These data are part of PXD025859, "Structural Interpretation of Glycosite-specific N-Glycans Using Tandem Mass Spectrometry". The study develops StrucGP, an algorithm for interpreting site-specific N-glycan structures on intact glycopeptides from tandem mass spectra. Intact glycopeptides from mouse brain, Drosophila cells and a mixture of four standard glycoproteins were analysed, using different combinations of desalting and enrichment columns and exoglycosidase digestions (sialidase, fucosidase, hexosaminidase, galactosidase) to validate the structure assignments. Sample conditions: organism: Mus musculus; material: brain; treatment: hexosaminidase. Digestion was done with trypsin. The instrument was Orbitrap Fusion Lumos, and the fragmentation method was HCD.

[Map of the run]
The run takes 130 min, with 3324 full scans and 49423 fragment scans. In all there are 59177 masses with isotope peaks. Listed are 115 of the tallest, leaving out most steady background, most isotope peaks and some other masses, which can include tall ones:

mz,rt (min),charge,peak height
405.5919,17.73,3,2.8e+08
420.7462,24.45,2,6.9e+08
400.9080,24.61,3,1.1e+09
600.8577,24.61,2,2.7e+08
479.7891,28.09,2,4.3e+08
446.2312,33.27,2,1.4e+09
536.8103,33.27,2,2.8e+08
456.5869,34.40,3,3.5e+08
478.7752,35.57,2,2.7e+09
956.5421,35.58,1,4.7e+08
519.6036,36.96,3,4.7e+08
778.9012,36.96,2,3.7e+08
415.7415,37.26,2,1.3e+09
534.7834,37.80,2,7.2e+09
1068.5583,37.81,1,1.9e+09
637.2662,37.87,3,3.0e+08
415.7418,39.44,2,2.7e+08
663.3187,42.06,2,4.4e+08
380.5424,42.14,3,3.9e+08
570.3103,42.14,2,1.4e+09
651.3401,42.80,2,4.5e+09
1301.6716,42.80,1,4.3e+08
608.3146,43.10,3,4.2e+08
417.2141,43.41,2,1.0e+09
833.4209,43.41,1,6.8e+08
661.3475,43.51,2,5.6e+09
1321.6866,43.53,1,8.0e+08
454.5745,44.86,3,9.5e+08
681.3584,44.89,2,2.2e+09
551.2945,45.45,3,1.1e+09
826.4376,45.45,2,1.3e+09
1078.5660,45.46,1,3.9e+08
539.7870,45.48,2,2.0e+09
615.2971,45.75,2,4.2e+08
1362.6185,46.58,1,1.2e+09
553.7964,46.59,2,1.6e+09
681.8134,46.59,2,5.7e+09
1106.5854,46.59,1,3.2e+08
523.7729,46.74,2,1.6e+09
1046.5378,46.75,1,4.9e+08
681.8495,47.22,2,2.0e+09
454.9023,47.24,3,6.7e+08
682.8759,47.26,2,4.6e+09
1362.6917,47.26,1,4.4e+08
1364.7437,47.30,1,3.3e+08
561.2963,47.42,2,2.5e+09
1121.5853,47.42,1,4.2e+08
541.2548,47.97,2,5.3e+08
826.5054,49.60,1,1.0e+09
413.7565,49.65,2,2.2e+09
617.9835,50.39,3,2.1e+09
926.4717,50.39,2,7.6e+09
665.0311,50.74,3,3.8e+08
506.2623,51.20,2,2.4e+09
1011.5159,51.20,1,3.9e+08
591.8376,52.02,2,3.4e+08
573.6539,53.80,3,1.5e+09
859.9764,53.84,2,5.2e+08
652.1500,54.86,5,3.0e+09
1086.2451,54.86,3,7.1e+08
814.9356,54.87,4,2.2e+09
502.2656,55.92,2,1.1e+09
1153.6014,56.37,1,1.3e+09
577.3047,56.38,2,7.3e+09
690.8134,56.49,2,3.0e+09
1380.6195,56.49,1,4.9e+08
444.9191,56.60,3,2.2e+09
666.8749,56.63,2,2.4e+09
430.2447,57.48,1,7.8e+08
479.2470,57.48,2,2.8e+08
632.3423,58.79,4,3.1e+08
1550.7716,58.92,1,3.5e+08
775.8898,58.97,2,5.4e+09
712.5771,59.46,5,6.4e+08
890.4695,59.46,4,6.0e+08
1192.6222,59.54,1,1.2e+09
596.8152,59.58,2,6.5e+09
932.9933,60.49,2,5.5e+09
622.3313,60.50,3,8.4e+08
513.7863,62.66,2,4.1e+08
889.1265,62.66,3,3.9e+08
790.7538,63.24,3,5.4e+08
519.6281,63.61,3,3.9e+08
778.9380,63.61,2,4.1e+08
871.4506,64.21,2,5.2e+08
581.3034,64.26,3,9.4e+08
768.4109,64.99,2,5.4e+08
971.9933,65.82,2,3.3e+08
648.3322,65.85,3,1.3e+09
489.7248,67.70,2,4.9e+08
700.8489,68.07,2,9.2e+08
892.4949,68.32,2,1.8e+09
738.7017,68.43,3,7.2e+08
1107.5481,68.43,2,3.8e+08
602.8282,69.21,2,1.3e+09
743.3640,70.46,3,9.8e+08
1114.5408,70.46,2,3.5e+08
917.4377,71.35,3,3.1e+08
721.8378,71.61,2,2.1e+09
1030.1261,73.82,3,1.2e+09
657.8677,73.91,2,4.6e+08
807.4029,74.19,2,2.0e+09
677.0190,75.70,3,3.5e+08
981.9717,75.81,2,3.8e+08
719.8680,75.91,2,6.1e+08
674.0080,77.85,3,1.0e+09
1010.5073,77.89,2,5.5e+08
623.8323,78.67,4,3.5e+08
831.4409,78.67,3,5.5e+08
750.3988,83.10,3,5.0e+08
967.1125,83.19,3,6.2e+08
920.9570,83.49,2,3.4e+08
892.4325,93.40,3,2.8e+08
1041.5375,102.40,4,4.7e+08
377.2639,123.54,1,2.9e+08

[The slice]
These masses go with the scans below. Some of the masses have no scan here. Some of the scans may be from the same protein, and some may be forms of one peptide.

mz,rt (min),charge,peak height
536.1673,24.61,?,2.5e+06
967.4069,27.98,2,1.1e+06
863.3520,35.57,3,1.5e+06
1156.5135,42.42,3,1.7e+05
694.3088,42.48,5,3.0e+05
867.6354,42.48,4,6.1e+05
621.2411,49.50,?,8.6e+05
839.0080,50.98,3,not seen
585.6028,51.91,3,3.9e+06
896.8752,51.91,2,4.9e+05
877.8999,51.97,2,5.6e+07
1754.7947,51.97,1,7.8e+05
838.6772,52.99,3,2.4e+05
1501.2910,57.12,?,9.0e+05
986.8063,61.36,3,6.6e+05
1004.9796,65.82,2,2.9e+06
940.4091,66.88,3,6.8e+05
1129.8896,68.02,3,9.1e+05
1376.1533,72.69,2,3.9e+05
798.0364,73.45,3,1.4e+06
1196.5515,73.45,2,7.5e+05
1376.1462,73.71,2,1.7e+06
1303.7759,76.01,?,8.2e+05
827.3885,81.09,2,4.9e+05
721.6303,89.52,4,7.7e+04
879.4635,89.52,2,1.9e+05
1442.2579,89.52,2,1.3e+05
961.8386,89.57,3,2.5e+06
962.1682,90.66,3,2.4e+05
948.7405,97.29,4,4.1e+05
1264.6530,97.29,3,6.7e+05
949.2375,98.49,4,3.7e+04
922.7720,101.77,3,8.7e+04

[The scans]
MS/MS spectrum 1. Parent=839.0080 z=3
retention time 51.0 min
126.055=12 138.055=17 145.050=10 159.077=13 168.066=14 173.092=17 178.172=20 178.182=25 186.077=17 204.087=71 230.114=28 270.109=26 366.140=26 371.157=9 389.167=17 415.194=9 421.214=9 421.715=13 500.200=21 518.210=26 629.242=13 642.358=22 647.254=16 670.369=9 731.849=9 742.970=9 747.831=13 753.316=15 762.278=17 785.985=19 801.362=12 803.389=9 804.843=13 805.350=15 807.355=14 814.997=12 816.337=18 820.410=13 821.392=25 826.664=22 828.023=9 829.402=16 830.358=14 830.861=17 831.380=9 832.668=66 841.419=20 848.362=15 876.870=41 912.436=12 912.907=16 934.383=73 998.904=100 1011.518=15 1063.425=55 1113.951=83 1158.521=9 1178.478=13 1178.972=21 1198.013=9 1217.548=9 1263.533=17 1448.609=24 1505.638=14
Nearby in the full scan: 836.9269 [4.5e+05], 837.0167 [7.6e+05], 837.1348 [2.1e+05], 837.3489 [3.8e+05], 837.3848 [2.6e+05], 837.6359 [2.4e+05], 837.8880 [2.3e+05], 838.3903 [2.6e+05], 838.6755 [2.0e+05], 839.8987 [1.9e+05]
First choice: ASETEEN[+0.9840]GSDSFMHSM[+15.9949]DPQLER via the M+1 peak, moderate
Protein: Dynamin-1 (Dnm1, P39053), if the peptide is right
Matched peaks: y5 = 642.358; y13²⁺ = 804.843; y14²⁺ = 848.362; y15²⁺ = 876.870; y16²⁺ = 934.383; y17²⁺ = 998.904; y18²⁺ = 1063.425; y19²⁺ = 1113.951; y19³⁺ = 742.970; y20²⁺ = 1178.478; y20³⁺ = 785.985; y21³⁺ = 814.997; b2 = 159.077; b4 = 389.167; b5 = 518.210; b6 = 647.254; b7 = 762.278; b3-H2O = 270.109; b4-H2O = 371.157; b5-H2O = 500.200; b6-H2O = 629.242; precursor-H2O³⁺ = 832.668; y13²⁺ iso1 = 805.350; y20²⁺ iso1 = 1178.972

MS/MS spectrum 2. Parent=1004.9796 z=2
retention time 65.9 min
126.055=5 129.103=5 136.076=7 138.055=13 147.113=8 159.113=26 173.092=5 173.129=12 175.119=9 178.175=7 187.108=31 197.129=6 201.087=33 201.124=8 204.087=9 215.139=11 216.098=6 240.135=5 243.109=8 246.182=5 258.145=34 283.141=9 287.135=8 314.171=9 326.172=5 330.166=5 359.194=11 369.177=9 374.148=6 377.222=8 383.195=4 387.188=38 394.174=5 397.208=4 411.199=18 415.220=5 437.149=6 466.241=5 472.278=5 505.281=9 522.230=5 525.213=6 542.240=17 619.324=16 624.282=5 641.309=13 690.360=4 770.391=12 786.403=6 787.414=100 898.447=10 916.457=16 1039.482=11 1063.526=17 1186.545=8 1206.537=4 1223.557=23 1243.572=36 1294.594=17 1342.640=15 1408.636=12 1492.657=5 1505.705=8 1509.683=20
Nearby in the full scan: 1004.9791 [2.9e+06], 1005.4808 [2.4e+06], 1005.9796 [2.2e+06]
First choice: SVAEITNAC[+57.0215]FEPANQMVK, very strong
Protein: Tubulin alpha-1A chain (Tuba1a, P68369) (or a close relative)
Matched peaks: y1 = 147.113; y2 = 246.182; y3 = 377.222; y4 = 505.281; y5 = 619.324; y6 = 690.360; y7 = 787.414; y8 = 916.457; y9 = 1063.526; y10 = 1223.557; y11 = 1294.594; y12 = 1408.636; y13 = 1509.683; b2 = 187.108; b3 = 258.145; b4 = 387.188; b8 = 786.403; y1-H2O = 129.103; y7-NH3 = 770.391; y8-H2O = 898.447; y10-NH3 = 1206.537; y13-NH3 = 1492.657; b3-H2O = 240.135; b4-H2O = 369.177; a2 = 159.113; a4 = 359.194; internal AE-CO = 173.092; internal IT-H2O = 197.129; internal AE = 201.087; internal IT = 215.139; internal TN = 216.098; internal NQ = 243.109; internal PAN = 283.141; internal TNA = 287.135; internal AEI = 314.171; internal NQM = 374.148; internal PANQ = 411.199; internal AEIT = 415.220; internal C[+57.0215]FE = 437.149; internal PANQM = 542.240; internal PANQMV = 641.309

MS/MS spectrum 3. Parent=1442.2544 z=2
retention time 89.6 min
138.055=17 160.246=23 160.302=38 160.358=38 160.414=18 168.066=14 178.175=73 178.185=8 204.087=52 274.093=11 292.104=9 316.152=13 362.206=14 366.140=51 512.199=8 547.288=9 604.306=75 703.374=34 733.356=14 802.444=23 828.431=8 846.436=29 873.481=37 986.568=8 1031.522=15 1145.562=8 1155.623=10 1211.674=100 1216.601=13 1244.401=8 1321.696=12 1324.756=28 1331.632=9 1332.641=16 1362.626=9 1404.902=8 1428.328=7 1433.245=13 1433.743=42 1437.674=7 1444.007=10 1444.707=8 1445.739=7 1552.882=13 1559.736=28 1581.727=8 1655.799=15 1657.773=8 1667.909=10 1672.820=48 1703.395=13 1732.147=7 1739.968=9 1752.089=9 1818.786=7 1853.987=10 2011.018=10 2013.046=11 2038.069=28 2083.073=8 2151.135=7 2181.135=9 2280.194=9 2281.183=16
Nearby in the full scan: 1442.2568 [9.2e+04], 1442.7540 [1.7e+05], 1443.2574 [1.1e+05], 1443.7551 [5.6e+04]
First choice: LQDAFSAIGQNADLDLPQIAVVGGQSAGK, very strong
Protein: Dynamin-1 (Dnm1, P39053)
Matched peaks: y4 = 362.206; y6 = 547.288; y7 = 604.306; y8 = 703.374; y9 = 802.444; y10 = 873.481; y11 = 986.568; y13 = 1211.674; y14 = 1324.756; y16 = 1552.882; y17 = 1667.909; y21 = 2038.069; y22 = 2151.135; y27²⁺ = 1321.696; b7 = 733.356; b8 = 846.436; b10 = 1031.522; b11 = 1145.562; b12 = 1216.601; b13 = 1331.632; b14 = 1444.707; b15 = 1559.736; b16 = 1672.820; b19 = 2011.018; b21 = 2181.135; b22 = 2280.194; b8-H2O = 828.431; b16-NH3 = 1655.799; precursor-H2O²⁺ = 1433.245; precursor-NH3²⁺ = 1433.743; b22 iso1 = 2281.183

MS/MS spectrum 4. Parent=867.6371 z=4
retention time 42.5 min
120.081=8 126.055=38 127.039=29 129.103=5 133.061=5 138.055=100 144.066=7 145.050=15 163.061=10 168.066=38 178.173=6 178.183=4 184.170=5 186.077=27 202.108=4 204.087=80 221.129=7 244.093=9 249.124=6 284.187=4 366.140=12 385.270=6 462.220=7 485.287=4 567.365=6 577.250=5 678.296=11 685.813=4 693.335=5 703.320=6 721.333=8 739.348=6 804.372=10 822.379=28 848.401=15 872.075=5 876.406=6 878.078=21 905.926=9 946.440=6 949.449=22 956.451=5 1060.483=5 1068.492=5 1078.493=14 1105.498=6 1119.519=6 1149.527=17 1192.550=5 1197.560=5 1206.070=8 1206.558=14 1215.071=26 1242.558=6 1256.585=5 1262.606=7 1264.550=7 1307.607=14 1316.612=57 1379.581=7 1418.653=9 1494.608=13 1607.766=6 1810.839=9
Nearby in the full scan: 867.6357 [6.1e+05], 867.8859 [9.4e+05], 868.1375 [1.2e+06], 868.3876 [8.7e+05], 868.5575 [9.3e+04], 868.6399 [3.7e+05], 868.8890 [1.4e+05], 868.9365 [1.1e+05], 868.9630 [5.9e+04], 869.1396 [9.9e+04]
First choice: FTFTSHTPGEHQIC[+57.0215]LHSNSTK carrying about 1038 Da of N-glycan of unsettled composition, strong
Protein: Transmembrane emp24 domain-containing protein 9 (Tmed9, Q99KF1)
Matched peaks: y8 = 946.440; y14 = 1607.766; b2 = 249.124; b6 = 721.333; b7 = 822.379; b10 = 1105.498; b11 = 1242.558; b12²⁺ = 685.813; y1-H2O = 129.103; y11-NH3 = 1307.607; b6-H2O = 703.320; a2 = 221.129; a6 = 693.335; ox HexNAc fragment = 138.055; ox HexNAc fragment = 144.066; ox HexNAc-2H2O = 168.066; ox HexNAc-H2O = 186.077; ox HexNAc = 204.087; ox HexHexNAc = 366.140; Y1³⁺ = 878.078; Y0²⁺ = 1215.071; Y1²⁺ = 1316.612; imm. F = 120.081

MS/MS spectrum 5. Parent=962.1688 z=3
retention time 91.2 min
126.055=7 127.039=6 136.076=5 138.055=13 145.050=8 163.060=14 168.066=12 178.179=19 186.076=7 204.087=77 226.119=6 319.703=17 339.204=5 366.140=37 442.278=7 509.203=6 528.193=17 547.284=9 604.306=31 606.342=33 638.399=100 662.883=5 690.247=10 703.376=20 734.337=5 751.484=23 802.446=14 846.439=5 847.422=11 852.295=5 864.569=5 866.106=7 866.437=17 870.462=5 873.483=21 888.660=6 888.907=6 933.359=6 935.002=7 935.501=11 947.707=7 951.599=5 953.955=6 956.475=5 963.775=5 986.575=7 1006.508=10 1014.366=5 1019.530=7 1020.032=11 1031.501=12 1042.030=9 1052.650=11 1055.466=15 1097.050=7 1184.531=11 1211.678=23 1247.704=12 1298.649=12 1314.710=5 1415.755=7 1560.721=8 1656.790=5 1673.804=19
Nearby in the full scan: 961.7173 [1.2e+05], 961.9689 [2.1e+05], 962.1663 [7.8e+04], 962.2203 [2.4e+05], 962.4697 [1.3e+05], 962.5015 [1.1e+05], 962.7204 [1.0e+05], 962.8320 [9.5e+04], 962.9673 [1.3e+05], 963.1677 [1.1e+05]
Relative to scan 3, this peptide measures about 0.99 Da heavier. Shared peaks include scan 3's y6, y7, y8, y9, y10, y11 and y13. Moved by the same mass: that scan's b7 to 734.337, b8 to 847.422, b15 to 1560.721, b16 to 1673.804.
First choice: LQ[+0.9840]DAFSAIGQNADLDLPQIAVVGGQSAGK, moderate; or LQDAFSAIGQN[+0.9840]ADLDLPQIAVVGGQSAGK, very weak
The fragments leave the site open.
Protein: Dynamin-1 (Dnm1, P39053), if the peptide is right
Matched peaks (best match): y6 = 547.284; y7 = 604.306; y8 = 703.376; y9 = 802.446; y10 = 873.483; y11 = 986.575; y13 = 1211.678; y13²⁺ = 606.342; y14²⁺ = 662.883; y21²⁺ = 1019.530; b7 = 734.337; b8 = 847.422; b15 = 1560.721; b16 = 1673.804; b16-NH3 = 1656.790; internal LPQ = 339.204; y21²⁺ iso1 = 1020.032

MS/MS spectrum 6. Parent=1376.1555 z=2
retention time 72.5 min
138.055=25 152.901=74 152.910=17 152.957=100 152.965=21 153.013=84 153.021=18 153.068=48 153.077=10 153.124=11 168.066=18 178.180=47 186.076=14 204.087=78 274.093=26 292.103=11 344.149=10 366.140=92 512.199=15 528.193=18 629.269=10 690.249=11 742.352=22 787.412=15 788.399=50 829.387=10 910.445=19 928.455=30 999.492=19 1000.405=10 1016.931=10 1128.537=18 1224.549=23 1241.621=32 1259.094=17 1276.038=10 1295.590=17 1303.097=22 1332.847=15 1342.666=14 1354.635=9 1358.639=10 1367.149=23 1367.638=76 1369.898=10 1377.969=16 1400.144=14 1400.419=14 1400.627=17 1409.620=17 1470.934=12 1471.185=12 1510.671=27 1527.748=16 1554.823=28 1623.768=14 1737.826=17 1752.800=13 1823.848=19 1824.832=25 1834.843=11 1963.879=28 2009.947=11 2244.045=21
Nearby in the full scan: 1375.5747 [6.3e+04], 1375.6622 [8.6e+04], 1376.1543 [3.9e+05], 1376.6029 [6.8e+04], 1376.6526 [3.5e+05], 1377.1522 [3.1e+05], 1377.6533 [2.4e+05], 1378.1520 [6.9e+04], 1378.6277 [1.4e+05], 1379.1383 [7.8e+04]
First choice: AYHEQLSVAEITNAC[+57.0215]FEPANQ[+0.9840]MVK, weak; or AYHEQLSVAEITNAC[+57.0215]FEPAN[+0.9840]QMVK, weak
The fragments leave the site open.
Protein: Tubulin alpha-1A chain (Tuba1a, P68369) (or a close relative)
Matched peaks (best match): y7 = 788.399; y10 = 1224.549; y11 = 1295.590; y12 = 1409.620; y13 = 1510.671; y14 = 1623.768; y15 = 1752.800; y16 = 1823.848; y18 = 2009.947; y22²⁺ = 1259.094; b5 = 629.269; b6 = 742.352; b7 = 829.387; b8 = 928.455; b9 = 999.492; b10 = 1128.537; b11 = 1241.621; b12 = 1342.666; b14 = 1527.748; b16 = 1834.843; b17 = 1963.879; b23²⁺ = 1303.097; b8-H2O = 910.445; precursor-H2O²⁺ = 1367.149; precursor-NH3²⁺ = 1367.638

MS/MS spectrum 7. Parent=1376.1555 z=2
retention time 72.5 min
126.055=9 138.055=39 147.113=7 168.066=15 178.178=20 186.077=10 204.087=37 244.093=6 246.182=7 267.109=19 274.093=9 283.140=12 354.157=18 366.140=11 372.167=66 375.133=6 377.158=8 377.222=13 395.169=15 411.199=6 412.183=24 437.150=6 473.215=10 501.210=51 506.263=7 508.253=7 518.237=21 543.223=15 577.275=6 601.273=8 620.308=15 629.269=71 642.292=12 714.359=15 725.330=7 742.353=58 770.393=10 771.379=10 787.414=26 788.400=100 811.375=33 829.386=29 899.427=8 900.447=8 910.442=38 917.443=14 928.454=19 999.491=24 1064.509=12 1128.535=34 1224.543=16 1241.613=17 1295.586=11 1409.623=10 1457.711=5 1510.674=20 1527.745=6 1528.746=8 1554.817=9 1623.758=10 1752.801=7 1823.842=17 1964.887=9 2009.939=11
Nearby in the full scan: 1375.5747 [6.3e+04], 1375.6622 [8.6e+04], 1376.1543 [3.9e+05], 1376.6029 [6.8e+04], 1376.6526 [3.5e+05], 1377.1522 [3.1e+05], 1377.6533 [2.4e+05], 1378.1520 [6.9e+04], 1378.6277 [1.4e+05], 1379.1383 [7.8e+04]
Compared with scan 2, this peptide measures about 742.35 Da heavier. The peaks in common include that scan's y1, y2 and y3.
First choice: AYHEQLSVAEITNAC[+57.0215]FEPANQ[+0.9840]MVK, strong
Protein: Tubulin alpha-1A chain (Tuba1a, P68369) (or a close relative)
Matched peaks: y1 = 147.113; y2 = 246.182; y3 = 377.222; y4 = 506.263; y5 = 620.308; y7 = 788.400; y8 = 917.443; y9 = 1064.509; y10 = 1224.543; y11 = 1295.586; y12 = 1409.623; y13 = 1510.674; y14 = 1623.758; y15 = 1752.801; y16 = 1823.842; y18 = 2009.939; b3 = 372.167; b4 = 501.210; b5 = 629.269; b6 = 742.353; b7 = 829.386; b8 = 928.454; b9 = 999.491; b10 = 1128.535; b11 = 1241.613; b14 = 1527.745; y7-NH3 = 771.379; y8-H2O = 899.427; b3-H2O = 354.157; b6-NH3 = 725.330; b7-H2O = 811.375; b8-H2O = 910.442; a4 = 473.215; a5 = 601.273; a6 = 714.359; internal NQ[+0.9840] = 244.093; internal HE = 267.109; internal PAN = 283.140; internal NQ[+0.9840]M = 375.133; internal HEQ-H2O = 377.158; internal HEQ = 395.169; internal EPAN = 412.183; internal C[+57.0215]FE = 437.150; internal HEQL = 508.253; internal PANQ[+0.9840]M = 543.223; internal PANQ[+0.9840]MV = 642.292; b14 iso1 = 1528.746

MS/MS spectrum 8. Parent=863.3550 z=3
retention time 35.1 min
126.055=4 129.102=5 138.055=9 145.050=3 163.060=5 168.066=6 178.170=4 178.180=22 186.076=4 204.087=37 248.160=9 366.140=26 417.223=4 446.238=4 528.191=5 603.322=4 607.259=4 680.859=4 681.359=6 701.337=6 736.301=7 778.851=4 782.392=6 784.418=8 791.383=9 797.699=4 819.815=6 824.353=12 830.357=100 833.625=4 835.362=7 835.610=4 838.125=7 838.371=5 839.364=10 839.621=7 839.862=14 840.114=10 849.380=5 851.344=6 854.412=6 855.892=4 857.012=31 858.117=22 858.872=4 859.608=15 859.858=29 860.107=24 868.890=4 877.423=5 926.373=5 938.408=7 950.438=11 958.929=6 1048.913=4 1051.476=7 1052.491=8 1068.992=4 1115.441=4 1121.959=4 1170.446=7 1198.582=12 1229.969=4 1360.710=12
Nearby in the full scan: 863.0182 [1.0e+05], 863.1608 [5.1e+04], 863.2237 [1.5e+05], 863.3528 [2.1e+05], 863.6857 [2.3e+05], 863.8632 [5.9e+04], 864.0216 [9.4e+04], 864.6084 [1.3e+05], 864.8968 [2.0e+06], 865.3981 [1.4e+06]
First choice: NNNSQQENSSRES[+79.9663]PSIEDEDTK, moderate; or NNNSQQENSSRESPS[+79.9663]IEDEDTK, very weak; or NNNSQQENS[+79.9663]SRESPSIEDEDTK, very weak
The fragments leave the site open.
Protein: Remodeling and spacing factor 1 (RSF1, A0A8V0XDX9, Gallus gallus)
Matched peaks (best match): y2 = 248.160; y5 = 607.259; y6 = 736.301; y7 = 849.380; b18²⁺ = 1048.913; y1-H2O = 129.102; y15-H3PO4²⁺ = 838.371; b20-H3PO4²⁺ = 1121.959

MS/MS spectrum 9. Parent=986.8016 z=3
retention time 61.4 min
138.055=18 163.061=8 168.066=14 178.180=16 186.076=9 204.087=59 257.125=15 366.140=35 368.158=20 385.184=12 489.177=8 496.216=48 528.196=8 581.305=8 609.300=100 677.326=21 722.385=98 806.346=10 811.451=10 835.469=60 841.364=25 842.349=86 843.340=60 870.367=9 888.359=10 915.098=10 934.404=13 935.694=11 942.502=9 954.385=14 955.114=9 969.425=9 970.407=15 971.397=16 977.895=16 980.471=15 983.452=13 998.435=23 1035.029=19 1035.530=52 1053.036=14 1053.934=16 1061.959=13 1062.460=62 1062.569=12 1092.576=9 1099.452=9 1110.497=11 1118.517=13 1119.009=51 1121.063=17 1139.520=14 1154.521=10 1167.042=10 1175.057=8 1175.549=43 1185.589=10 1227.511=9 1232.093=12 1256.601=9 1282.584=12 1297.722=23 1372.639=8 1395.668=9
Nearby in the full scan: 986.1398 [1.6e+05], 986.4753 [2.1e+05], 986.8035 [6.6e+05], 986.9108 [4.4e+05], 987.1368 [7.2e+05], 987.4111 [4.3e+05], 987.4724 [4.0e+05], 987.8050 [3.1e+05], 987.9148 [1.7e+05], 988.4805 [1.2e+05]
First choice: SQEMLEYSMQQKQSQIVEM[+15.9949]QVELR, weak; or QNGSM[+15.9949]VGSDVAELLMQDC[+57.0215]RQQERYK, very weak
The evidence is split between these peptides.
Protein: A-kinase anchoring protein 9 (AKAP9, A0A8V0XKR6, Gallus gallus), if the peptide is right
Matched peaks (best match): y18²⁺ = 1121.063; y19²⁺ = 1185.589; b9 = 1099.452; b10 = 1227.511; b14-NH3²⁺ = 841.364

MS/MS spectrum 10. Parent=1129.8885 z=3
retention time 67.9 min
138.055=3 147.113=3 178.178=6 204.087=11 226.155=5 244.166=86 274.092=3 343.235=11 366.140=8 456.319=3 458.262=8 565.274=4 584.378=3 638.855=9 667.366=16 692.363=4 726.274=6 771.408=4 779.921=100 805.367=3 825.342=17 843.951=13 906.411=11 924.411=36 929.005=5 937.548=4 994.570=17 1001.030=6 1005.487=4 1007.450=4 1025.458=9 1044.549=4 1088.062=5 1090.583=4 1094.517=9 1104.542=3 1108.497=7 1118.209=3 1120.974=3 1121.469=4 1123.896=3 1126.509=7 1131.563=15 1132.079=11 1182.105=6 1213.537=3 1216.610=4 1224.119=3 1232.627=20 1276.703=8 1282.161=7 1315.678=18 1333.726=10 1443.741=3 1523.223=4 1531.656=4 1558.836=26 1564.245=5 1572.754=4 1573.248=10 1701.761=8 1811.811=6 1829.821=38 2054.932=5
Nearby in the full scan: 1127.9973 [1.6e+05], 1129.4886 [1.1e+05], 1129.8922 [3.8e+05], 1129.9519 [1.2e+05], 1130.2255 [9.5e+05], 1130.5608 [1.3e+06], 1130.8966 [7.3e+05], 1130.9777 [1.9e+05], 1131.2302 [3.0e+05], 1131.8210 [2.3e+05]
First choice: FGDDYQVVTTSSSGSGLQPQGPGQGPQQQLVPK, very strong
Protein: G protein-activated inward rectifier potassium channel 1 (Kcnj3, P63250)
Matched peaks: y1 = 147.113; y2 = 244.166; y3 = 343.235; y4 = 456.319; y5 = 584.378; y8 = 937.548; y9 = 994.570; y12 = 1276.703; y12²⁺ = 638.855; y13 = 1333.726; y13²⁺ = 667.366; y15 = 1558.836; y15²⁺ = 779.921; y16²⁺ = 843.951; y18²⁺ = 929.005; y20²⁺ = 1001.030; y21²⁺ = 1044.549; y22²⁺ = 1088.062; y24²⁺ = 1182.105; y25²⁺ = 1232.627; y26²⁺ = 1282.161; b6 = 726.274; b7 = 825.342; b8 = 924.411; b9 = 1025.458; b10 = 1126.509; b11 = 1213.537; b15 = 1531.656; b17 = 1701.761; b18 = 1829.821; b20 = 2054.932; y2-H2O = 226.155; y15-NH3²⁺ = 771.408; y25-NH3²⁺ = 1224.119; b9-H2O = 1007.450; b10-H2O = 1108.497; b18-H2O = 1811.811; internal PQGPGQ = 565.274

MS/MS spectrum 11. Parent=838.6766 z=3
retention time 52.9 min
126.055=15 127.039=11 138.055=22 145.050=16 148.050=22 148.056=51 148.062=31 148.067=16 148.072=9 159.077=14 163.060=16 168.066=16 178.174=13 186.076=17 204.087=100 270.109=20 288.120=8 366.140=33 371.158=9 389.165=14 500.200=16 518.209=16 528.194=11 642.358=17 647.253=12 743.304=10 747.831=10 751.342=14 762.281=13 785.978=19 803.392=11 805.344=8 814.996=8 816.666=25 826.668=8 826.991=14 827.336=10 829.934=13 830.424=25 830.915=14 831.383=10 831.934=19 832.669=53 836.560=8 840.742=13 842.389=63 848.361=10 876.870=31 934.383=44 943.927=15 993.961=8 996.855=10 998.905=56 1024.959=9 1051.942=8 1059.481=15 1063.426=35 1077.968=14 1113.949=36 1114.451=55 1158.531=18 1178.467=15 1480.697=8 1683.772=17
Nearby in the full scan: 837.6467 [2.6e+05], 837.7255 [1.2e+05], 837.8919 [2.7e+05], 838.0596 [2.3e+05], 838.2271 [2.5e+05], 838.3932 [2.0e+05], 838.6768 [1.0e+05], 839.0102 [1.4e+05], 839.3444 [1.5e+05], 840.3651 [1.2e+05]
First choice: ASETEEN[+0.9840]GSDSFMHSM[+15.9949]DPQLER, weak; or ASETEEN[+0.9840]GSDSFM[+15.9949]HSMDPQLER, weak
The fragments leave the site open.
Protein: Dynamin-1 (Dnm1, P39053)
Matched peaks (best match): y5 = 642.358; y14²⁺ = 848.361; y15²⁺ = 876.870; y16²⁺ = 934.383; y17²⁺ = 998.905; y18²⁺ = 1063.426; y19²⁺ = 1113.949; y20²⁺ = 1178.467; y20³⁺ = 785.978; y21³⁺ = 814.996; b2 = 159.077; b3 = 288.120; b4 = 389.165; b5 = 518.209; b6 = 647.253; b7 = 762.281; b3-H2O = 270.109; b4-H2O = 371.158; b5-H2O = 500.200; precursor-H2O³⁺ = 832.669; y19²⁺ iso1 = 1114.451

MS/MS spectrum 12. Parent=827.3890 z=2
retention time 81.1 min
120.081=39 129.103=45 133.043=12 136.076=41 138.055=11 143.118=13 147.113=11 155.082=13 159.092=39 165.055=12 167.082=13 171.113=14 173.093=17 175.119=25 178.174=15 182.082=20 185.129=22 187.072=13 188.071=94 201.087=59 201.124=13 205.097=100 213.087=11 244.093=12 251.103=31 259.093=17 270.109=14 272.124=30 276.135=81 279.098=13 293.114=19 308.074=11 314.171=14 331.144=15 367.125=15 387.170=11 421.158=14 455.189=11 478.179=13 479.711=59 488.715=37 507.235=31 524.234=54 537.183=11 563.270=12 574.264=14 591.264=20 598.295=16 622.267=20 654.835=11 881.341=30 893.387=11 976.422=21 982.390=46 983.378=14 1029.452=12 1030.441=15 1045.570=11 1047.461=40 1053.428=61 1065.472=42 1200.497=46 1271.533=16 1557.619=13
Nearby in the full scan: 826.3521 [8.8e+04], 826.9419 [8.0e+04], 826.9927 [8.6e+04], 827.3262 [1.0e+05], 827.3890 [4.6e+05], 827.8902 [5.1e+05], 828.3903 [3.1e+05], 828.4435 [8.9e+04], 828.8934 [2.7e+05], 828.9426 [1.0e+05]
First choice: AVC[+57.0215]M[+15.9949]LSNTTAIAEAW, very strong
Protein: Tubulin alpha-1A chain (Tuba1a, P68369) (or a close relative)
Matched peaks: y1 = 205.097; y2 = 276.135; b2 = 171.113; b3 = 331.144; b4 = 478.179; b5 = 591.264; b8 = 893.387; b10 = 1065.472; y3-H2O = 387.170; b9-H2O = 976.422; b10-H2O = 1047.461; a2 = 143.118; a5 = 563.270; internal AEA = 272.124; internal IAE = 314.171; internal C[+57.0215]M[+15.9949]L = 421.158; imm. C(cam) = 133.043; imm. W = 159.092

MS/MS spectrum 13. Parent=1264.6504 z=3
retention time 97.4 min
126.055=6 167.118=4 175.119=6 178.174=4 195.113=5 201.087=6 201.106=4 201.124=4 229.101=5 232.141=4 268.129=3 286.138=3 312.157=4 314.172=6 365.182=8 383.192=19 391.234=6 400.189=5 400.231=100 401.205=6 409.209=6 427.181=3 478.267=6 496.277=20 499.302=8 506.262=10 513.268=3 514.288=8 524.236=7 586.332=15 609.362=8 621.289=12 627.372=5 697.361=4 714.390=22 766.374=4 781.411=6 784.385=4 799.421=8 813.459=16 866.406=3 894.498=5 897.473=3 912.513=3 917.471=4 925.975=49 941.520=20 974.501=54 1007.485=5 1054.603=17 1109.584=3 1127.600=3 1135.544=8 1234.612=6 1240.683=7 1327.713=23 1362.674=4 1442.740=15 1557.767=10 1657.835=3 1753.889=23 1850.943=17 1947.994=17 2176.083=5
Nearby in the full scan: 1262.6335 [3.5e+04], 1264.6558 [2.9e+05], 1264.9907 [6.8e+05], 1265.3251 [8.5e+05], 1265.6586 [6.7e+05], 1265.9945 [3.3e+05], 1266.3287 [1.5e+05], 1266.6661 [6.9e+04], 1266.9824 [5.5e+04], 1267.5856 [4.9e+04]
First choice: EALSIIGDINTTTVSTPMPPPVDDSWLQVQSVPAGR, very strong
Protein: Dynamin-1 (Dnm1, P39053)
Matched peaks: y1 = 175.119; y2 = 232.141; y4 = 400.231; y5 = 499.302; y6 = 586.332; y7 = 714.390; y8 = 813.459; y9 = 941.520; y10 = 1054.603; y11 = 1240.683; y12 = 1327.713; y13 = 1442.740; y14 = 1557.767; y16 = 1753.889; y17 = 1850.943; y17²⁺ = 925.975; y18 = 1947.994; y18²⁺ = 974.501; y20 = 2176.083; b2 = 201.087; b3 = 314.172; b4 = 401.205; b5 = 514.288; b6 = 627.372; b8 = 799.421; b9 = 912.513; b11 = 1127.600; y7-NH3 = 697.361; b4-H2O = 383.192; b5-H2O = 496.277; b6-H2O = 609.362; b8-H2O = 781.411; b9-H2O = 894.498; b11-H2O = 1109.584; internal PP-CO = 167.118; internal PP = 195.113; internal PM-CO = 201.106; internal LS = 201.124; internal PM = 229.101; internal IGD = 286.138; internal PVD = 312.157; internal PPPV = 391.234; internal PPVD = 409.209; internal PVDD = 427.181; internal PPPVD = 506.262; internal PPVDD = 524.236; internal PPPVDD = 621.289

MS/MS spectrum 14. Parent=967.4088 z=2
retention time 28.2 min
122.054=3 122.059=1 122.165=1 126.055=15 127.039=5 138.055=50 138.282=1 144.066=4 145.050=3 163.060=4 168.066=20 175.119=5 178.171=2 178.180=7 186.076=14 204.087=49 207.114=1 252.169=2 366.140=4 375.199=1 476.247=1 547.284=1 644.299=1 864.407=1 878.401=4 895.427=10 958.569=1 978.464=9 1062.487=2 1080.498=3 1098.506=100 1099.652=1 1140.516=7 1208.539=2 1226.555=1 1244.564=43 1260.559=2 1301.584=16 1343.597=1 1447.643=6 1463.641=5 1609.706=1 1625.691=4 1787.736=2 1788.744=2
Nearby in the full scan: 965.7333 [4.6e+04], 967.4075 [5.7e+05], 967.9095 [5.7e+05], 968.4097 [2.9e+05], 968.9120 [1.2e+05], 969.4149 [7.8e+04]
First choice: SFN[+1038.3751]ATAER, strong
Protein: Neural cell adhesion molecule 2 (Ncam2, O35136)
Matched peaks: y1 = 175.119; y3 = 375.199; y4 = 476.247; y5 = 547.284; y6-NH3 = 644.299; a2 = 207.114; ox HexNAc fragment = 138.055; ox HexNAc fragment = 144.066; ox HexNAc-2H2O = 168.066; ox HexNAc-H2O = 186.076; ox HexNAc = 204.087; ox HexHexNAc = 366.140; Y0 = 895.427; Y1 = 1098.506; Y1+Fuc = 1244.564; Y2 = 1301.584; Y2+Fuc = 1447.643; Y3 = 1463.641; Y4 = 1625.691; Y5 = 1787.736; Y5 iso1 = 1788.744

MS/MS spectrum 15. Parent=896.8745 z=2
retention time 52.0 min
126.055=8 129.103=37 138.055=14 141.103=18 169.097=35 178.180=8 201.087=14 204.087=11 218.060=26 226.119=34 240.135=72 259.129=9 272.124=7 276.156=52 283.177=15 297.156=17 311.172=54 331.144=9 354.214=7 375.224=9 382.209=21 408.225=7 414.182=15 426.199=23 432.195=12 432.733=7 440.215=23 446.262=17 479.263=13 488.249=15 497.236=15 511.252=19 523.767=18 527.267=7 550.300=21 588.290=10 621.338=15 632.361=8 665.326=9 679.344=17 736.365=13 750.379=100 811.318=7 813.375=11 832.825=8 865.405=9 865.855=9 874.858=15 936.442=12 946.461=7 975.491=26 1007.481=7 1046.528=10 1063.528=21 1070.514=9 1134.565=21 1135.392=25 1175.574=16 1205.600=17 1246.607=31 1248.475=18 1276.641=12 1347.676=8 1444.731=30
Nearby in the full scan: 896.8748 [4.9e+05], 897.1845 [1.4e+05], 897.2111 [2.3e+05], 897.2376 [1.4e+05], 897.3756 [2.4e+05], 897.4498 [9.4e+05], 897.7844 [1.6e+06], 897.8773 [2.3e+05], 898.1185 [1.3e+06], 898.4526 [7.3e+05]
First choice: GC[+57.0215]ITIIGGGDTATC[+57.0215]C[+57.0215]AK plus a calcium ion in place of two protons (+37.947 Da), site not determined, weak
Protein: Phosphoglycerate kinase 1 (Pgk1, P09411) (or a close relative), if the peptide is right
Matched peaks: y11 = 1135.392; y12 = 1248.475; b2 = 218.060; b3 = 331.144; b4 = 432.195; y1-H2O = 129.103; b4-H2O = 414.182; b5-H2O = 527.267

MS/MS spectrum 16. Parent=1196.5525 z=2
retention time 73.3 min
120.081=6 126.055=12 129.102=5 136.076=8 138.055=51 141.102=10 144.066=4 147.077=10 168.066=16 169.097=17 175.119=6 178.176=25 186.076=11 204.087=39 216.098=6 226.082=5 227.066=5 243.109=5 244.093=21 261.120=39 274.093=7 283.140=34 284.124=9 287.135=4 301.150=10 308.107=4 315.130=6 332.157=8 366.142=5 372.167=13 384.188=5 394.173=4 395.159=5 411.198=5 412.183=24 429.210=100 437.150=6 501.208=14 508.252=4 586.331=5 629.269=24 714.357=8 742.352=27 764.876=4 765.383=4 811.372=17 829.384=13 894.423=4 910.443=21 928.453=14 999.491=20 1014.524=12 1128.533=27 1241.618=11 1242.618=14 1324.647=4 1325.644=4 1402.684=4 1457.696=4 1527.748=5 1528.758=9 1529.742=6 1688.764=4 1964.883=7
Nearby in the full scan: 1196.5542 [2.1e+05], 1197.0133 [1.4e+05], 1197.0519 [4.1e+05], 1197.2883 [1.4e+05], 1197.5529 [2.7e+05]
Against scan 7, the neutral mass is about 359.21 Da lighter. Shared peaks include that scan's b5, b6, b7, b8, b9, b10, b11 and b14.
First choice: AYHEQLSVAEITNAC[+57.0215]FEPANQ, very strong
Protein: Tubulin alpha-1A chain (Tuba1a, P68369) (or a close relative)
Matched peaks: y1 = 147.077; y2 = 261.120; y3 = 332.157; y4 = 429.210; b3 = 372.167; b4 = 501.208; b5 = 629.269; b6 = 742.352; b7 = 829.384; b8 = 928.453; b9 = 999.491; b10 = 1128.533; b11 = 1241.618; b14 = 1527.748; y2-H2O = 243.109; y2-NH3 = 244.093; y3-NH3 = 315.130; y4-H2O = 411.198; y4-NH3 = 412.183; b7-H2O = 811.372; b8-H2O = 910.443; b12-H2O = 1324.647; b12-NH3 = 1325.644; a6 = 714.357; internal PA-CO = 141.102; internal PA = 169.097; internal TN = 216.098; internal PAN = 283.140; internal TNA = 287.135; internal C[+57.0215]F = 308.107; internal C[+57.0215]FE = 437.150; internal HEQL = 508.252; imm. F = 120.081; imm. Y = 136.076; b11 iso1 = 1242.618; b14 iso1 = 1528.758

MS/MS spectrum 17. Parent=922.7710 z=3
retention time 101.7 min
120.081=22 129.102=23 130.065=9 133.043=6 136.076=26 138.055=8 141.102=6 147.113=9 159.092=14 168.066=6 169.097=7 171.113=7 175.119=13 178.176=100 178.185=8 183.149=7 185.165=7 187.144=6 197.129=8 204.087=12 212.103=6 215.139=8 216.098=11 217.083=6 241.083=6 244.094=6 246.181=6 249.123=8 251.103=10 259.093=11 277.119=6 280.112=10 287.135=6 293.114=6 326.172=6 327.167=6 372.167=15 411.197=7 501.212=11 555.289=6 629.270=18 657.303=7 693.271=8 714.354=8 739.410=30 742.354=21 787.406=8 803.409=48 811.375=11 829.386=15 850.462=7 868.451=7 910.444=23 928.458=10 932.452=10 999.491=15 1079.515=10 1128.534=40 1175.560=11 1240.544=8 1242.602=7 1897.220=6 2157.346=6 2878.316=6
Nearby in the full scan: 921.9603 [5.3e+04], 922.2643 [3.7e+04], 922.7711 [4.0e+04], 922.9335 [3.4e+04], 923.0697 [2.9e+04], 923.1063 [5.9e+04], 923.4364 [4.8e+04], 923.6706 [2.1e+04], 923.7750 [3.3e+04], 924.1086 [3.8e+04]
Relative to scan 7, this peptide measures about 14.99 Da heavier. Shared peaks include that scan's b5, b6, b7, b8, b9, b10, y1 and y2. Shifted by that mass: that scan's y7 to 803.409, y8 to 932.452, y9 to 1079.515.
First choice: AYHEQLSVAEITNAC[+57.0215]FEPANQM[+15.9949]VK, moderate
Protein: Tubulin alpha-1A chain (Tuba1a, P68369) (or a close relative), if the peptide is right
Matched peaks: y1 = 147.113; y2 = 246.181; y7 = 803.409; y8 = 932.452; y9 = 1079.515; b3 = 372.167; b4 = 501.212; b5 = 629.270; b6 = 742.354; b7 = 829.386; b8 = 928.458; b9 = 999.491; b10 = 1128.534; y1-H2O = 129.102; y7-CH4SO = 739.410; y8-CH4SO = 868.451; y10-CH4SO = 1175.560; b7-H2O = 811.375; b8-H2O = 910.444; a6 = 714.354; internal TNA = 287.135; internal PANQ = 411.197; internal PANQM[+15.9949]V = 657.303; imm. F = 120.081; imm. C(cam) = 133.043; imm. Y = 136.076

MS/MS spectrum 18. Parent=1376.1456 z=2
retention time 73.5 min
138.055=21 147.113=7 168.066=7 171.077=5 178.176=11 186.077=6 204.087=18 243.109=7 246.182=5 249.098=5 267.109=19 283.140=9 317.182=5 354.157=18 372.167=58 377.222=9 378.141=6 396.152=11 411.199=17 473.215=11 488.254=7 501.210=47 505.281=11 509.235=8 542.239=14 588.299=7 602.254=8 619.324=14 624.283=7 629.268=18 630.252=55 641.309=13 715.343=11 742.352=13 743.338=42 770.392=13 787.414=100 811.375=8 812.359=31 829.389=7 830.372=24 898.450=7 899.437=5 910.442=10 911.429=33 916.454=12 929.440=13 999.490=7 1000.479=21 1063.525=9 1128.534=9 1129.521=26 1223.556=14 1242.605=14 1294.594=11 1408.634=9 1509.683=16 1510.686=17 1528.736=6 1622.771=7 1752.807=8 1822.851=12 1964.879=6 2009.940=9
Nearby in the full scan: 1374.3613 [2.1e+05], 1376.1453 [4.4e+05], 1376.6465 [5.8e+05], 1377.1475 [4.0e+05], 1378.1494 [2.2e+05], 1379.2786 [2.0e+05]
The same precursor as scan 7. A modification may sit on another residue here, which would move the fragments between the two sites. Recurring here: scan 7's b3, b4, y1, y2 and y3.
First choice: AYHEQ[+0.9840]LSVAEITNAC[+57.0215]FEPANQMVK, moderate
Protein: Tubulin alpha-1A chain (Tuba1a, P68369) (or a close relative), if the peptide is right
Matched peaks: y1 = 147.113; y2 = 246.182; y3 = 377.222; y4 = 505.281; y5 = 619.324; y7 = 787.414; y8 = 916.454; y9 = 1063.525; y10 = 1223.556; y11 = 1294.594; y12 = 1408.634; y13 = 1509.683; y14 = 1622.771; y16 = 1822.851; b3 = 372.167; b4 = 501.210; b5 = 630.252; b6 = 743.338; b7 = 830.372; b8 = 929.440; b9 = 1000.479; b10 = 1129.521; b11 = 1242.605; b14 = 1528.736; b17 = 1964.879; y4-NH3 = 488.254; y7-NH3 = 770.392; y8-H2O = 898.450; y8-NH3 = 899.437; b3-H2O = 354.157; b7-H2O = 812.359; b8-H2O = 911.429; a4 = 473.215; a5 = 602.254; a6 = 715.343; internal NQ = 243.109; internal HE-H2O = 249.098; internal HE = 267.109; internal PAN = 283.140; internal HEQ[+0.9840]-H2O = 378.141; internal HEQ[+0.9840] = 396.152; internal PANQ = 411.199; internal HEQ[+0.9840]L = 509.235; internal PANQM = 542.239; internal PANQMV = 641.309; y13 iso1 = 1510.686

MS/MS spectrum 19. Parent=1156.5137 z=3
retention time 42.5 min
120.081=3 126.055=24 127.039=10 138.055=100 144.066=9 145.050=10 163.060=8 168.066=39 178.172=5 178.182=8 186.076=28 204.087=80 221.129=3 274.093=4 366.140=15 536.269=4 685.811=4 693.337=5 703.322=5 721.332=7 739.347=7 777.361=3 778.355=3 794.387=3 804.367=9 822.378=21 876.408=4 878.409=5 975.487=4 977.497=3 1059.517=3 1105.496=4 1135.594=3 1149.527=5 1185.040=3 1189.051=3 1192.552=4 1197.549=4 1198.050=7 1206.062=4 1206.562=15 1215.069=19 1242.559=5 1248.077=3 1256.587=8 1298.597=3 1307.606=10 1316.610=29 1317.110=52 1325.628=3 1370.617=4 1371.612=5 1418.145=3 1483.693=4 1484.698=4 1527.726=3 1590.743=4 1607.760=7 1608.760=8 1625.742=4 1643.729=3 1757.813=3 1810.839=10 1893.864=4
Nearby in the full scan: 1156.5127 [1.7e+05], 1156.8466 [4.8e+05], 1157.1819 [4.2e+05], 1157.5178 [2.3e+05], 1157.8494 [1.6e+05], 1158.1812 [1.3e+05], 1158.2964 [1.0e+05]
First choice: FTFTSHTPGEHQIC[+57.0215]LHSNSTK, glycosylated (about 1038 Da of glycan, composition uncertain), strong
Protein: Transmembrane emp24 domain-containing protein 9 (Tmed9, Q99KF1)
Matched peaks: y5 = 536.269; y9 = 1059.517; y14 = 1607.760; b6 = 721.332; b7 = 822.378; b10 = 1105.496; b11 = 1242.559; b12 = 1370.617; b12²⁺ = 685.811; b13 = 1483.693; b14 = 1643.729; b16 = 1893.864; y11-NH3 = 1307.606; y14-NH3 = 1590.743; b6-H2O = 703.322; a2 = 221.129; a6 = 693.337; a7 = 794.387; ox HexNAc fragment = 138.055; ox HexNAc fragment = 144.066; ox HexNAc-2H2O = 168.066; ox HexNAc-H2O = 186.076; ox HexNAc = 204.087; ox HexHexNAc = 366.140; Y0²⁺ = 1215.069; Y1²⁺ = 1316.610; Y2²⁺ = 1418.145; imm. F = 120.081; Y1²⁺ iso1 = 1317.110; b12 iso1 = 1371.612; b13 iso1 = 1484.698; y14 iso1 = 1608.760

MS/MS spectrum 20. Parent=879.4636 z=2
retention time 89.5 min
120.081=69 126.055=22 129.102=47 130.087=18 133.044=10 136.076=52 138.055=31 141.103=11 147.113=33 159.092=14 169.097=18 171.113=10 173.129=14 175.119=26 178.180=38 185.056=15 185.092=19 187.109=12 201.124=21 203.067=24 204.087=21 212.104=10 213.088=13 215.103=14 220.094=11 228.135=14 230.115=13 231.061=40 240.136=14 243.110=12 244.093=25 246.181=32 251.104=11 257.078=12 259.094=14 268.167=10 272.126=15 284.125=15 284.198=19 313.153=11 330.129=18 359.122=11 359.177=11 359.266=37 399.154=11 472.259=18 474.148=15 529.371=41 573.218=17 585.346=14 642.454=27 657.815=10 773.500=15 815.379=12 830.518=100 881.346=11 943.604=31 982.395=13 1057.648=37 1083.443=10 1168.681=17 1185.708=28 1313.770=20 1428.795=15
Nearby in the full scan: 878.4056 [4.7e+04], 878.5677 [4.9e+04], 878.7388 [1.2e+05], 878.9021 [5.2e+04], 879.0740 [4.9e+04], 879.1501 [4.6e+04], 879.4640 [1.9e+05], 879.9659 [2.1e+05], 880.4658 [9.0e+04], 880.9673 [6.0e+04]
First choice: DDVDGAQNIGMLGILVK, very strong
Protein: Haloacid dehalogenase-like hydrolase domain-containing protein 2 (Hdhd2, Q3UGR5)
Matched peaks: y1 = 147.113; y2 = 246.181; y3 = 359.266; y5 = 529.371; y6 = 642.454; y7 = 773.500; y8 = 830.518; y9 = 943.604; y10 = 1057.648; y11 = 1185.708; y13 = 1313.770; y14 = 1428.795; b2 = 231.061; b3 = 330.129; b6 = 573.218; y1-H2O = 129.102; y1-NH3 = 130.087; y11-NH3 = 1168.681; a2 = 203.067; internal IG = 171.113; internal DV-CO = 187.109; internal DV = 215.103; internal NI = 228.135; internal QN = 243.110; internal DGA = 244.093; internal VDG = 272.126; internal LGI = 284.198; internal GMLG = 359.177

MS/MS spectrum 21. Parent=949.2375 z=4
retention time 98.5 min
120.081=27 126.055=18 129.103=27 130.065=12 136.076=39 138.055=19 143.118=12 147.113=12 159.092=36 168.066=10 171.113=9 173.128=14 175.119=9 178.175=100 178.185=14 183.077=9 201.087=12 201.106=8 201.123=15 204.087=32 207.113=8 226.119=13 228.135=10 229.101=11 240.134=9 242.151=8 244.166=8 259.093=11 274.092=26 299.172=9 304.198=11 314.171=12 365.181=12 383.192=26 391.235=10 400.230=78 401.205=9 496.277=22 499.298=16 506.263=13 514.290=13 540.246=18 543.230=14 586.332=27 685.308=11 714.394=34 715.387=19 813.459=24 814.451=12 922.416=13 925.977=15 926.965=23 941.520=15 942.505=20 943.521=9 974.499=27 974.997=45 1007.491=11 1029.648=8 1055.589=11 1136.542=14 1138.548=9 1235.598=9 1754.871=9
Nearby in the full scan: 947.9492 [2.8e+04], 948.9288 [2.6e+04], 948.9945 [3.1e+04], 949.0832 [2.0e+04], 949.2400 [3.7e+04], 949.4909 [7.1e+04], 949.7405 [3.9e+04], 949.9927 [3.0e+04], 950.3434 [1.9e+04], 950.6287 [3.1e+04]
First choice: EALSIIGDINTTTVSTPMPPPVDDSWLQ[+0.9840]VQSVPAGR via the M+1 peak, moderate; or EALSIIGDIN[+0.9840]TTTVSTPMPPPVDDSWLQVQSVPAGR via the M+1 peak, very weak
Protein: Dynamin-1 (Dnm1, P39053)
Matched peaks (best match): y1 = 175.119; y4 = 400.230; y5 = 499.298; y6 = 586.332; y7 = 714.394; y8 = 813.459; y9 = 942.505; y10 = 1055.589; y16 = 1754.871; y18²⁺ = 974.997; b2 = 201.087; b3 = 314.171; b4 = 401.205; b5 = 514.290; b2-H2O = 183.077; b4-H2O = 383.192; b5-H2O = 496.277; internal PAG = 226.119; internal PPPV = 391.235; internal PPPVD = 506.263; imm. W = 159.092

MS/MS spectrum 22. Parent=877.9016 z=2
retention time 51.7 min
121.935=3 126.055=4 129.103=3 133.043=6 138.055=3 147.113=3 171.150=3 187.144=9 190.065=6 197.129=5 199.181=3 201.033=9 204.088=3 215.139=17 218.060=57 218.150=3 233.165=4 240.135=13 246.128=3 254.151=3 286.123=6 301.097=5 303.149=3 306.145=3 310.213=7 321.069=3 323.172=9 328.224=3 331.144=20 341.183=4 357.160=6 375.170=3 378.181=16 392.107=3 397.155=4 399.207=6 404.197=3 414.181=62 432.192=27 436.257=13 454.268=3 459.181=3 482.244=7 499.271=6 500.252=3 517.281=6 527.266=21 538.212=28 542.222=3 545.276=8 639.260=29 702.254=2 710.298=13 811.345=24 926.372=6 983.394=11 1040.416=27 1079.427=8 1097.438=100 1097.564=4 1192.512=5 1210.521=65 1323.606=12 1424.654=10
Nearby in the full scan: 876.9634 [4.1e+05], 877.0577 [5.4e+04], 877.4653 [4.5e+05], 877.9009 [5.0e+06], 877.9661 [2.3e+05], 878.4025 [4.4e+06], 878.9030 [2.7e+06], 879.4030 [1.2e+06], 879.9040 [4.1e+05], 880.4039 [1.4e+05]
First choice: GC[+57.0215]ITIIGGGDTATC[+57.0215]C[+57.0215]AK, very strong
Protein: Phosphoglycerate kinase 1 (Pgk1, P09411) (or a close relative)
Matched peaks: y1 = 147.113; y2 = 218.150; y3 = 378.181; y4 = 538.212; y5 = 639.260; y6 = 710.298; y7 = 811.345; y8 = 926.372; y9 = 983.394; y10 = 1040.416; y11 = 1097.438; y12 = 1210.521; y13 = 1323.606; y14 = 1424.654; b2 = 218.060; b3 = 331.144; b4 = 432.192; b5 = 545.276; y1-H2O = 129.103; y11-H2O = 1079.427; y12-H2O = 1192.512; b4-H2O = 414.181; b5-H2O = 527.266; a2 = 190.065; a3 = 303.149; a4 = 404.197; a5 = 517.281; internal IT-CO = 187.144; internal IT-H2O = 197.129; internal IT = 215.139; internal ITI-H2O = 310.213; internal C[+57.0215]C[+57.0215] = 321.069; internal ITI = 328.224; internal C[+57.0215]IT-H2O = 357.160; internal C[+57.0215]IT = 375.170; internal C[+57.0215]C[+57.0215]A = 392.107; imm. C(cam) = 133.043

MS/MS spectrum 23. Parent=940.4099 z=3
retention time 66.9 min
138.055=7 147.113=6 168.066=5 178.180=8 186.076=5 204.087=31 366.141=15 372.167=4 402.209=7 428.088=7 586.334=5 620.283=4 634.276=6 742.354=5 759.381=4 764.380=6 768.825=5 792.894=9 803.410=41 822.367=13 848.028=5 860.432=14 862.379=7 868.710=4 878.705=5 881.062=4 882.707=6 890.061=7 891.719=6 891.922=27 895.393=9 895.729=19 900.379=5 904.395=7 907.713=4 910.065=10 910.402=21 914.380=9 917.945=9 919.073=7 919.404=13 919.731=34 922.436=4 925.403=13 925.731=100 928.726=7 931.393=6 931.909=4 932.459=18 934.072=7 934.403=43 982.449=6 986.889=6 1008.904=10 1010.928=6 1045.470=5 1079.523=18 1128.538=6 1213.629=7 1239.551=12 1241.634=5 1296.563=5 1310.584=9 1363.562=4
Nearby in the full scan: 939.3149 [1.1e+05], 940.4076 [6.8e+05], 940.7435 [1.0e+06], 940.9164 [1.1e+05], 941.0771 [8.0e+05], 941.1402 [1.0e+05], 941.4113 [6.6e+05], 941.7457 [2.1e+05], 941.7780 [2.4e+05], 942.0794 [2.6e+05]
First choice: unassigned

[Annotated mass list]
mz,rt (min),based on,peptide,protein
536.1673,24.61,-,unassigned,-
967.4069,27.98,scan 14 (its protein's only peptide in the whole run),SFN[+1038.3751]ATAER,Ncam2 (rests on one peptide)
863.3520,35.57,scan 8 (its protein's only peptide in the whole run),NNNSQQENSSRES[+79.9663]PSIEDEDTK (site uncertain),RSF1 (rests on one peptide)
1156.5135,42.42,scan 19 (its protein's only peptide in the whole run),FTFTSHTPGEHQIC[+57.0215]LHSNSTK plus an N-glycan near 1038 Da; its composition is open,Tmed9 (rests on one peptide)
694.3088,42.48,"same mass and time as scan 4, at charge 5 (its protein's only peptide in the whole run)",FTFTSHTPGEHQIC[+57.0215]LHSNSTK carrying about 1038 Da of N-glycan of unsettled composition,Tmed9 (rests on one peptide)
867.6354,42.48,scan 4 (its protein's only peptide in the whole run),FTFTSHTPGEHQIC[+57.0215]LHSNSTK plus an N-glycan near 1038 Da; its composition is open,Tmed9 (rests on one peptide)
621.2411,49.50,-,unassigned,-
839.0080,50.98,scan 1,ASETEEN[+0.9840]GSDSFMHSM[+15.9949]DPQLER via the M+1 peak (uncertain),"Dnm1, if the peptide is right"
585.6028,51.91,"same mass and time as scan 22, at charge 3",GC[+57.0215]ITIIGGGDTATC[+57.0215]C[+57.0215]AK,Pgk1 (or a close relative)
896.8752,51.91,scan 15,GC[+57.0215]ITIIGGGDTATC[+57.0215]C[+57.0215]AK with a calcium ion in place of two protons (+37.947 Da); the site is not settled (only a guess),"Pgk1 (or a close relative), if the peptide is right"
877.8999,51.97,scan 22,GC[+57.0215]ITIIGGGDTATC[+57.0215]C[+57.0215]AK,Pgk1 (or a close relative)
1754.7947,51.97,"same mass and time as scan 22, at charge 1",GC[+57.0215]ITIIGGGDTATC[+57.0215]C[+57.0215]AK,Pgk1 (or a close relative)
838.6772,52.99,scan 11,ASETEEN[+0.9840]GSDSFMHSM[+15.9949]DPQLER (site uncertain),Dnm1
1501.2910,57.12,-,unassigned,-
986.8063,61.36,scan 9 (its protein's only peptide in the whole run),SQEMLEYSMQQKQSQIVEM[+15.9949]QVELR (uncertain),"AKAP9, if the peptide is right (rests on one peptide)"
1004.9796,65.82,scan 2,SVAEITNAC[+57.0215]FEPANQMVK,Tuba1a (or a close relative)
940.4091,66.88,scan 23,unassigned,-
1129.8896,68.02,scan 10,FGDDYQVVTTSSSGSGLQPQGPGQGPQQQLVPK,Kcnj3
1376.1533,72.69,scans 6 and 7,AYHEQLSVAEITNAC[+57.0215]FEPANQ[+0.9840]MVK,Tuba1a (or a close relative)
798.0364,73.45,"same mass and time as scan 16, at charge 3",AYHEQLSVAEITNAC[+57.0215]FEPANQ,Tuba1a (or a close relative)
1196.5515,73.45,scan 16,AYHEQLSVAEITNAC[+57.0215]FEPANQ,Tuba1a (or a close relative)
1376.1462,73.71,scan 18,AYHEQ[+0.9840]LSVAEITNAC[+57.0215]FEPANQMVK (uncertain),"Tuba1a (or a close relative), if the peptide is right"
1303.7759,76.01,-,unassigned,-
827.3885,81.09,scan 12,AVC[+57.0215]M[+15.9949]LSNTTAIAEAW,Tuba1a (or a close relative)
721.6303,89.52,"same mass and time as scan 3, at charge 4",LQDAFSAIGQNADLDLPQIAVVGGQSAGK,Dnm1
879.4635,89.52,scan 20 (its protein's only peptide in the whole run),DDVDGAQNIGMLGILVK,Hdhd2 (rests on one peptide)
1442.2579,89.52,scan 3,LQDAFSAIGQNADLDLPQIAVVGGQSAGK,Dnm1
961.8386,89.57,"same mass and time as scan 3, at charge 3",LQDAFSAIGQNADLDLPQIAVVGGQSAGK,Dnm1
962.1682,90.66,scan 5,LQ[+0.9840]DAFSAIGQNADLDLPQIAVVGGQSAGK (uncertain),"Dnm1, if the peptide is right"
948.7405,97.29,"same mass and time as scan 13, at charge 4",EALSIIGDINTTTVSTPMPPPVDDSWLQVQSVPAGR,Dnm1
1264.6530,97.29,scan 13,EALSIIGDINTTTVSTPMPPPVDDSWLQVQSVPAGR,Dnm1
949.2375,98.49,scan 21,EALSIIGDINTTTVSTPMPPPVDDSWLQ[+0.9840]VQSVPAGR via the M+1 peak (uncertain),Dnm1
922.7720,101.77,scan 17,AYHEQLSVAEITNAC[+57.0215]FEPANQM[+15.9949]VK (uncertain),"Tuba1a (or a close relative), if the peptide is right"

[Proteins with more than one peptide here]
- Scans 2, 6, 7, 12 and 16: 4 peptides of Tubulin alpha-1A chain (Tuba1a, P68369). These scans cover residues 281-304 and 374-388 of its 451 residues. Each could also come from a close relative. Scans 17 and 18 may belong here too.
- Scans 3, 11, 13 and 21: 3 peptides of Dynamin-1 (Dnm1, P39053). These scans cover residues 16-44, 636-657 and 737-772 of its 867 residues. Scans 1 and 5 may belong here too.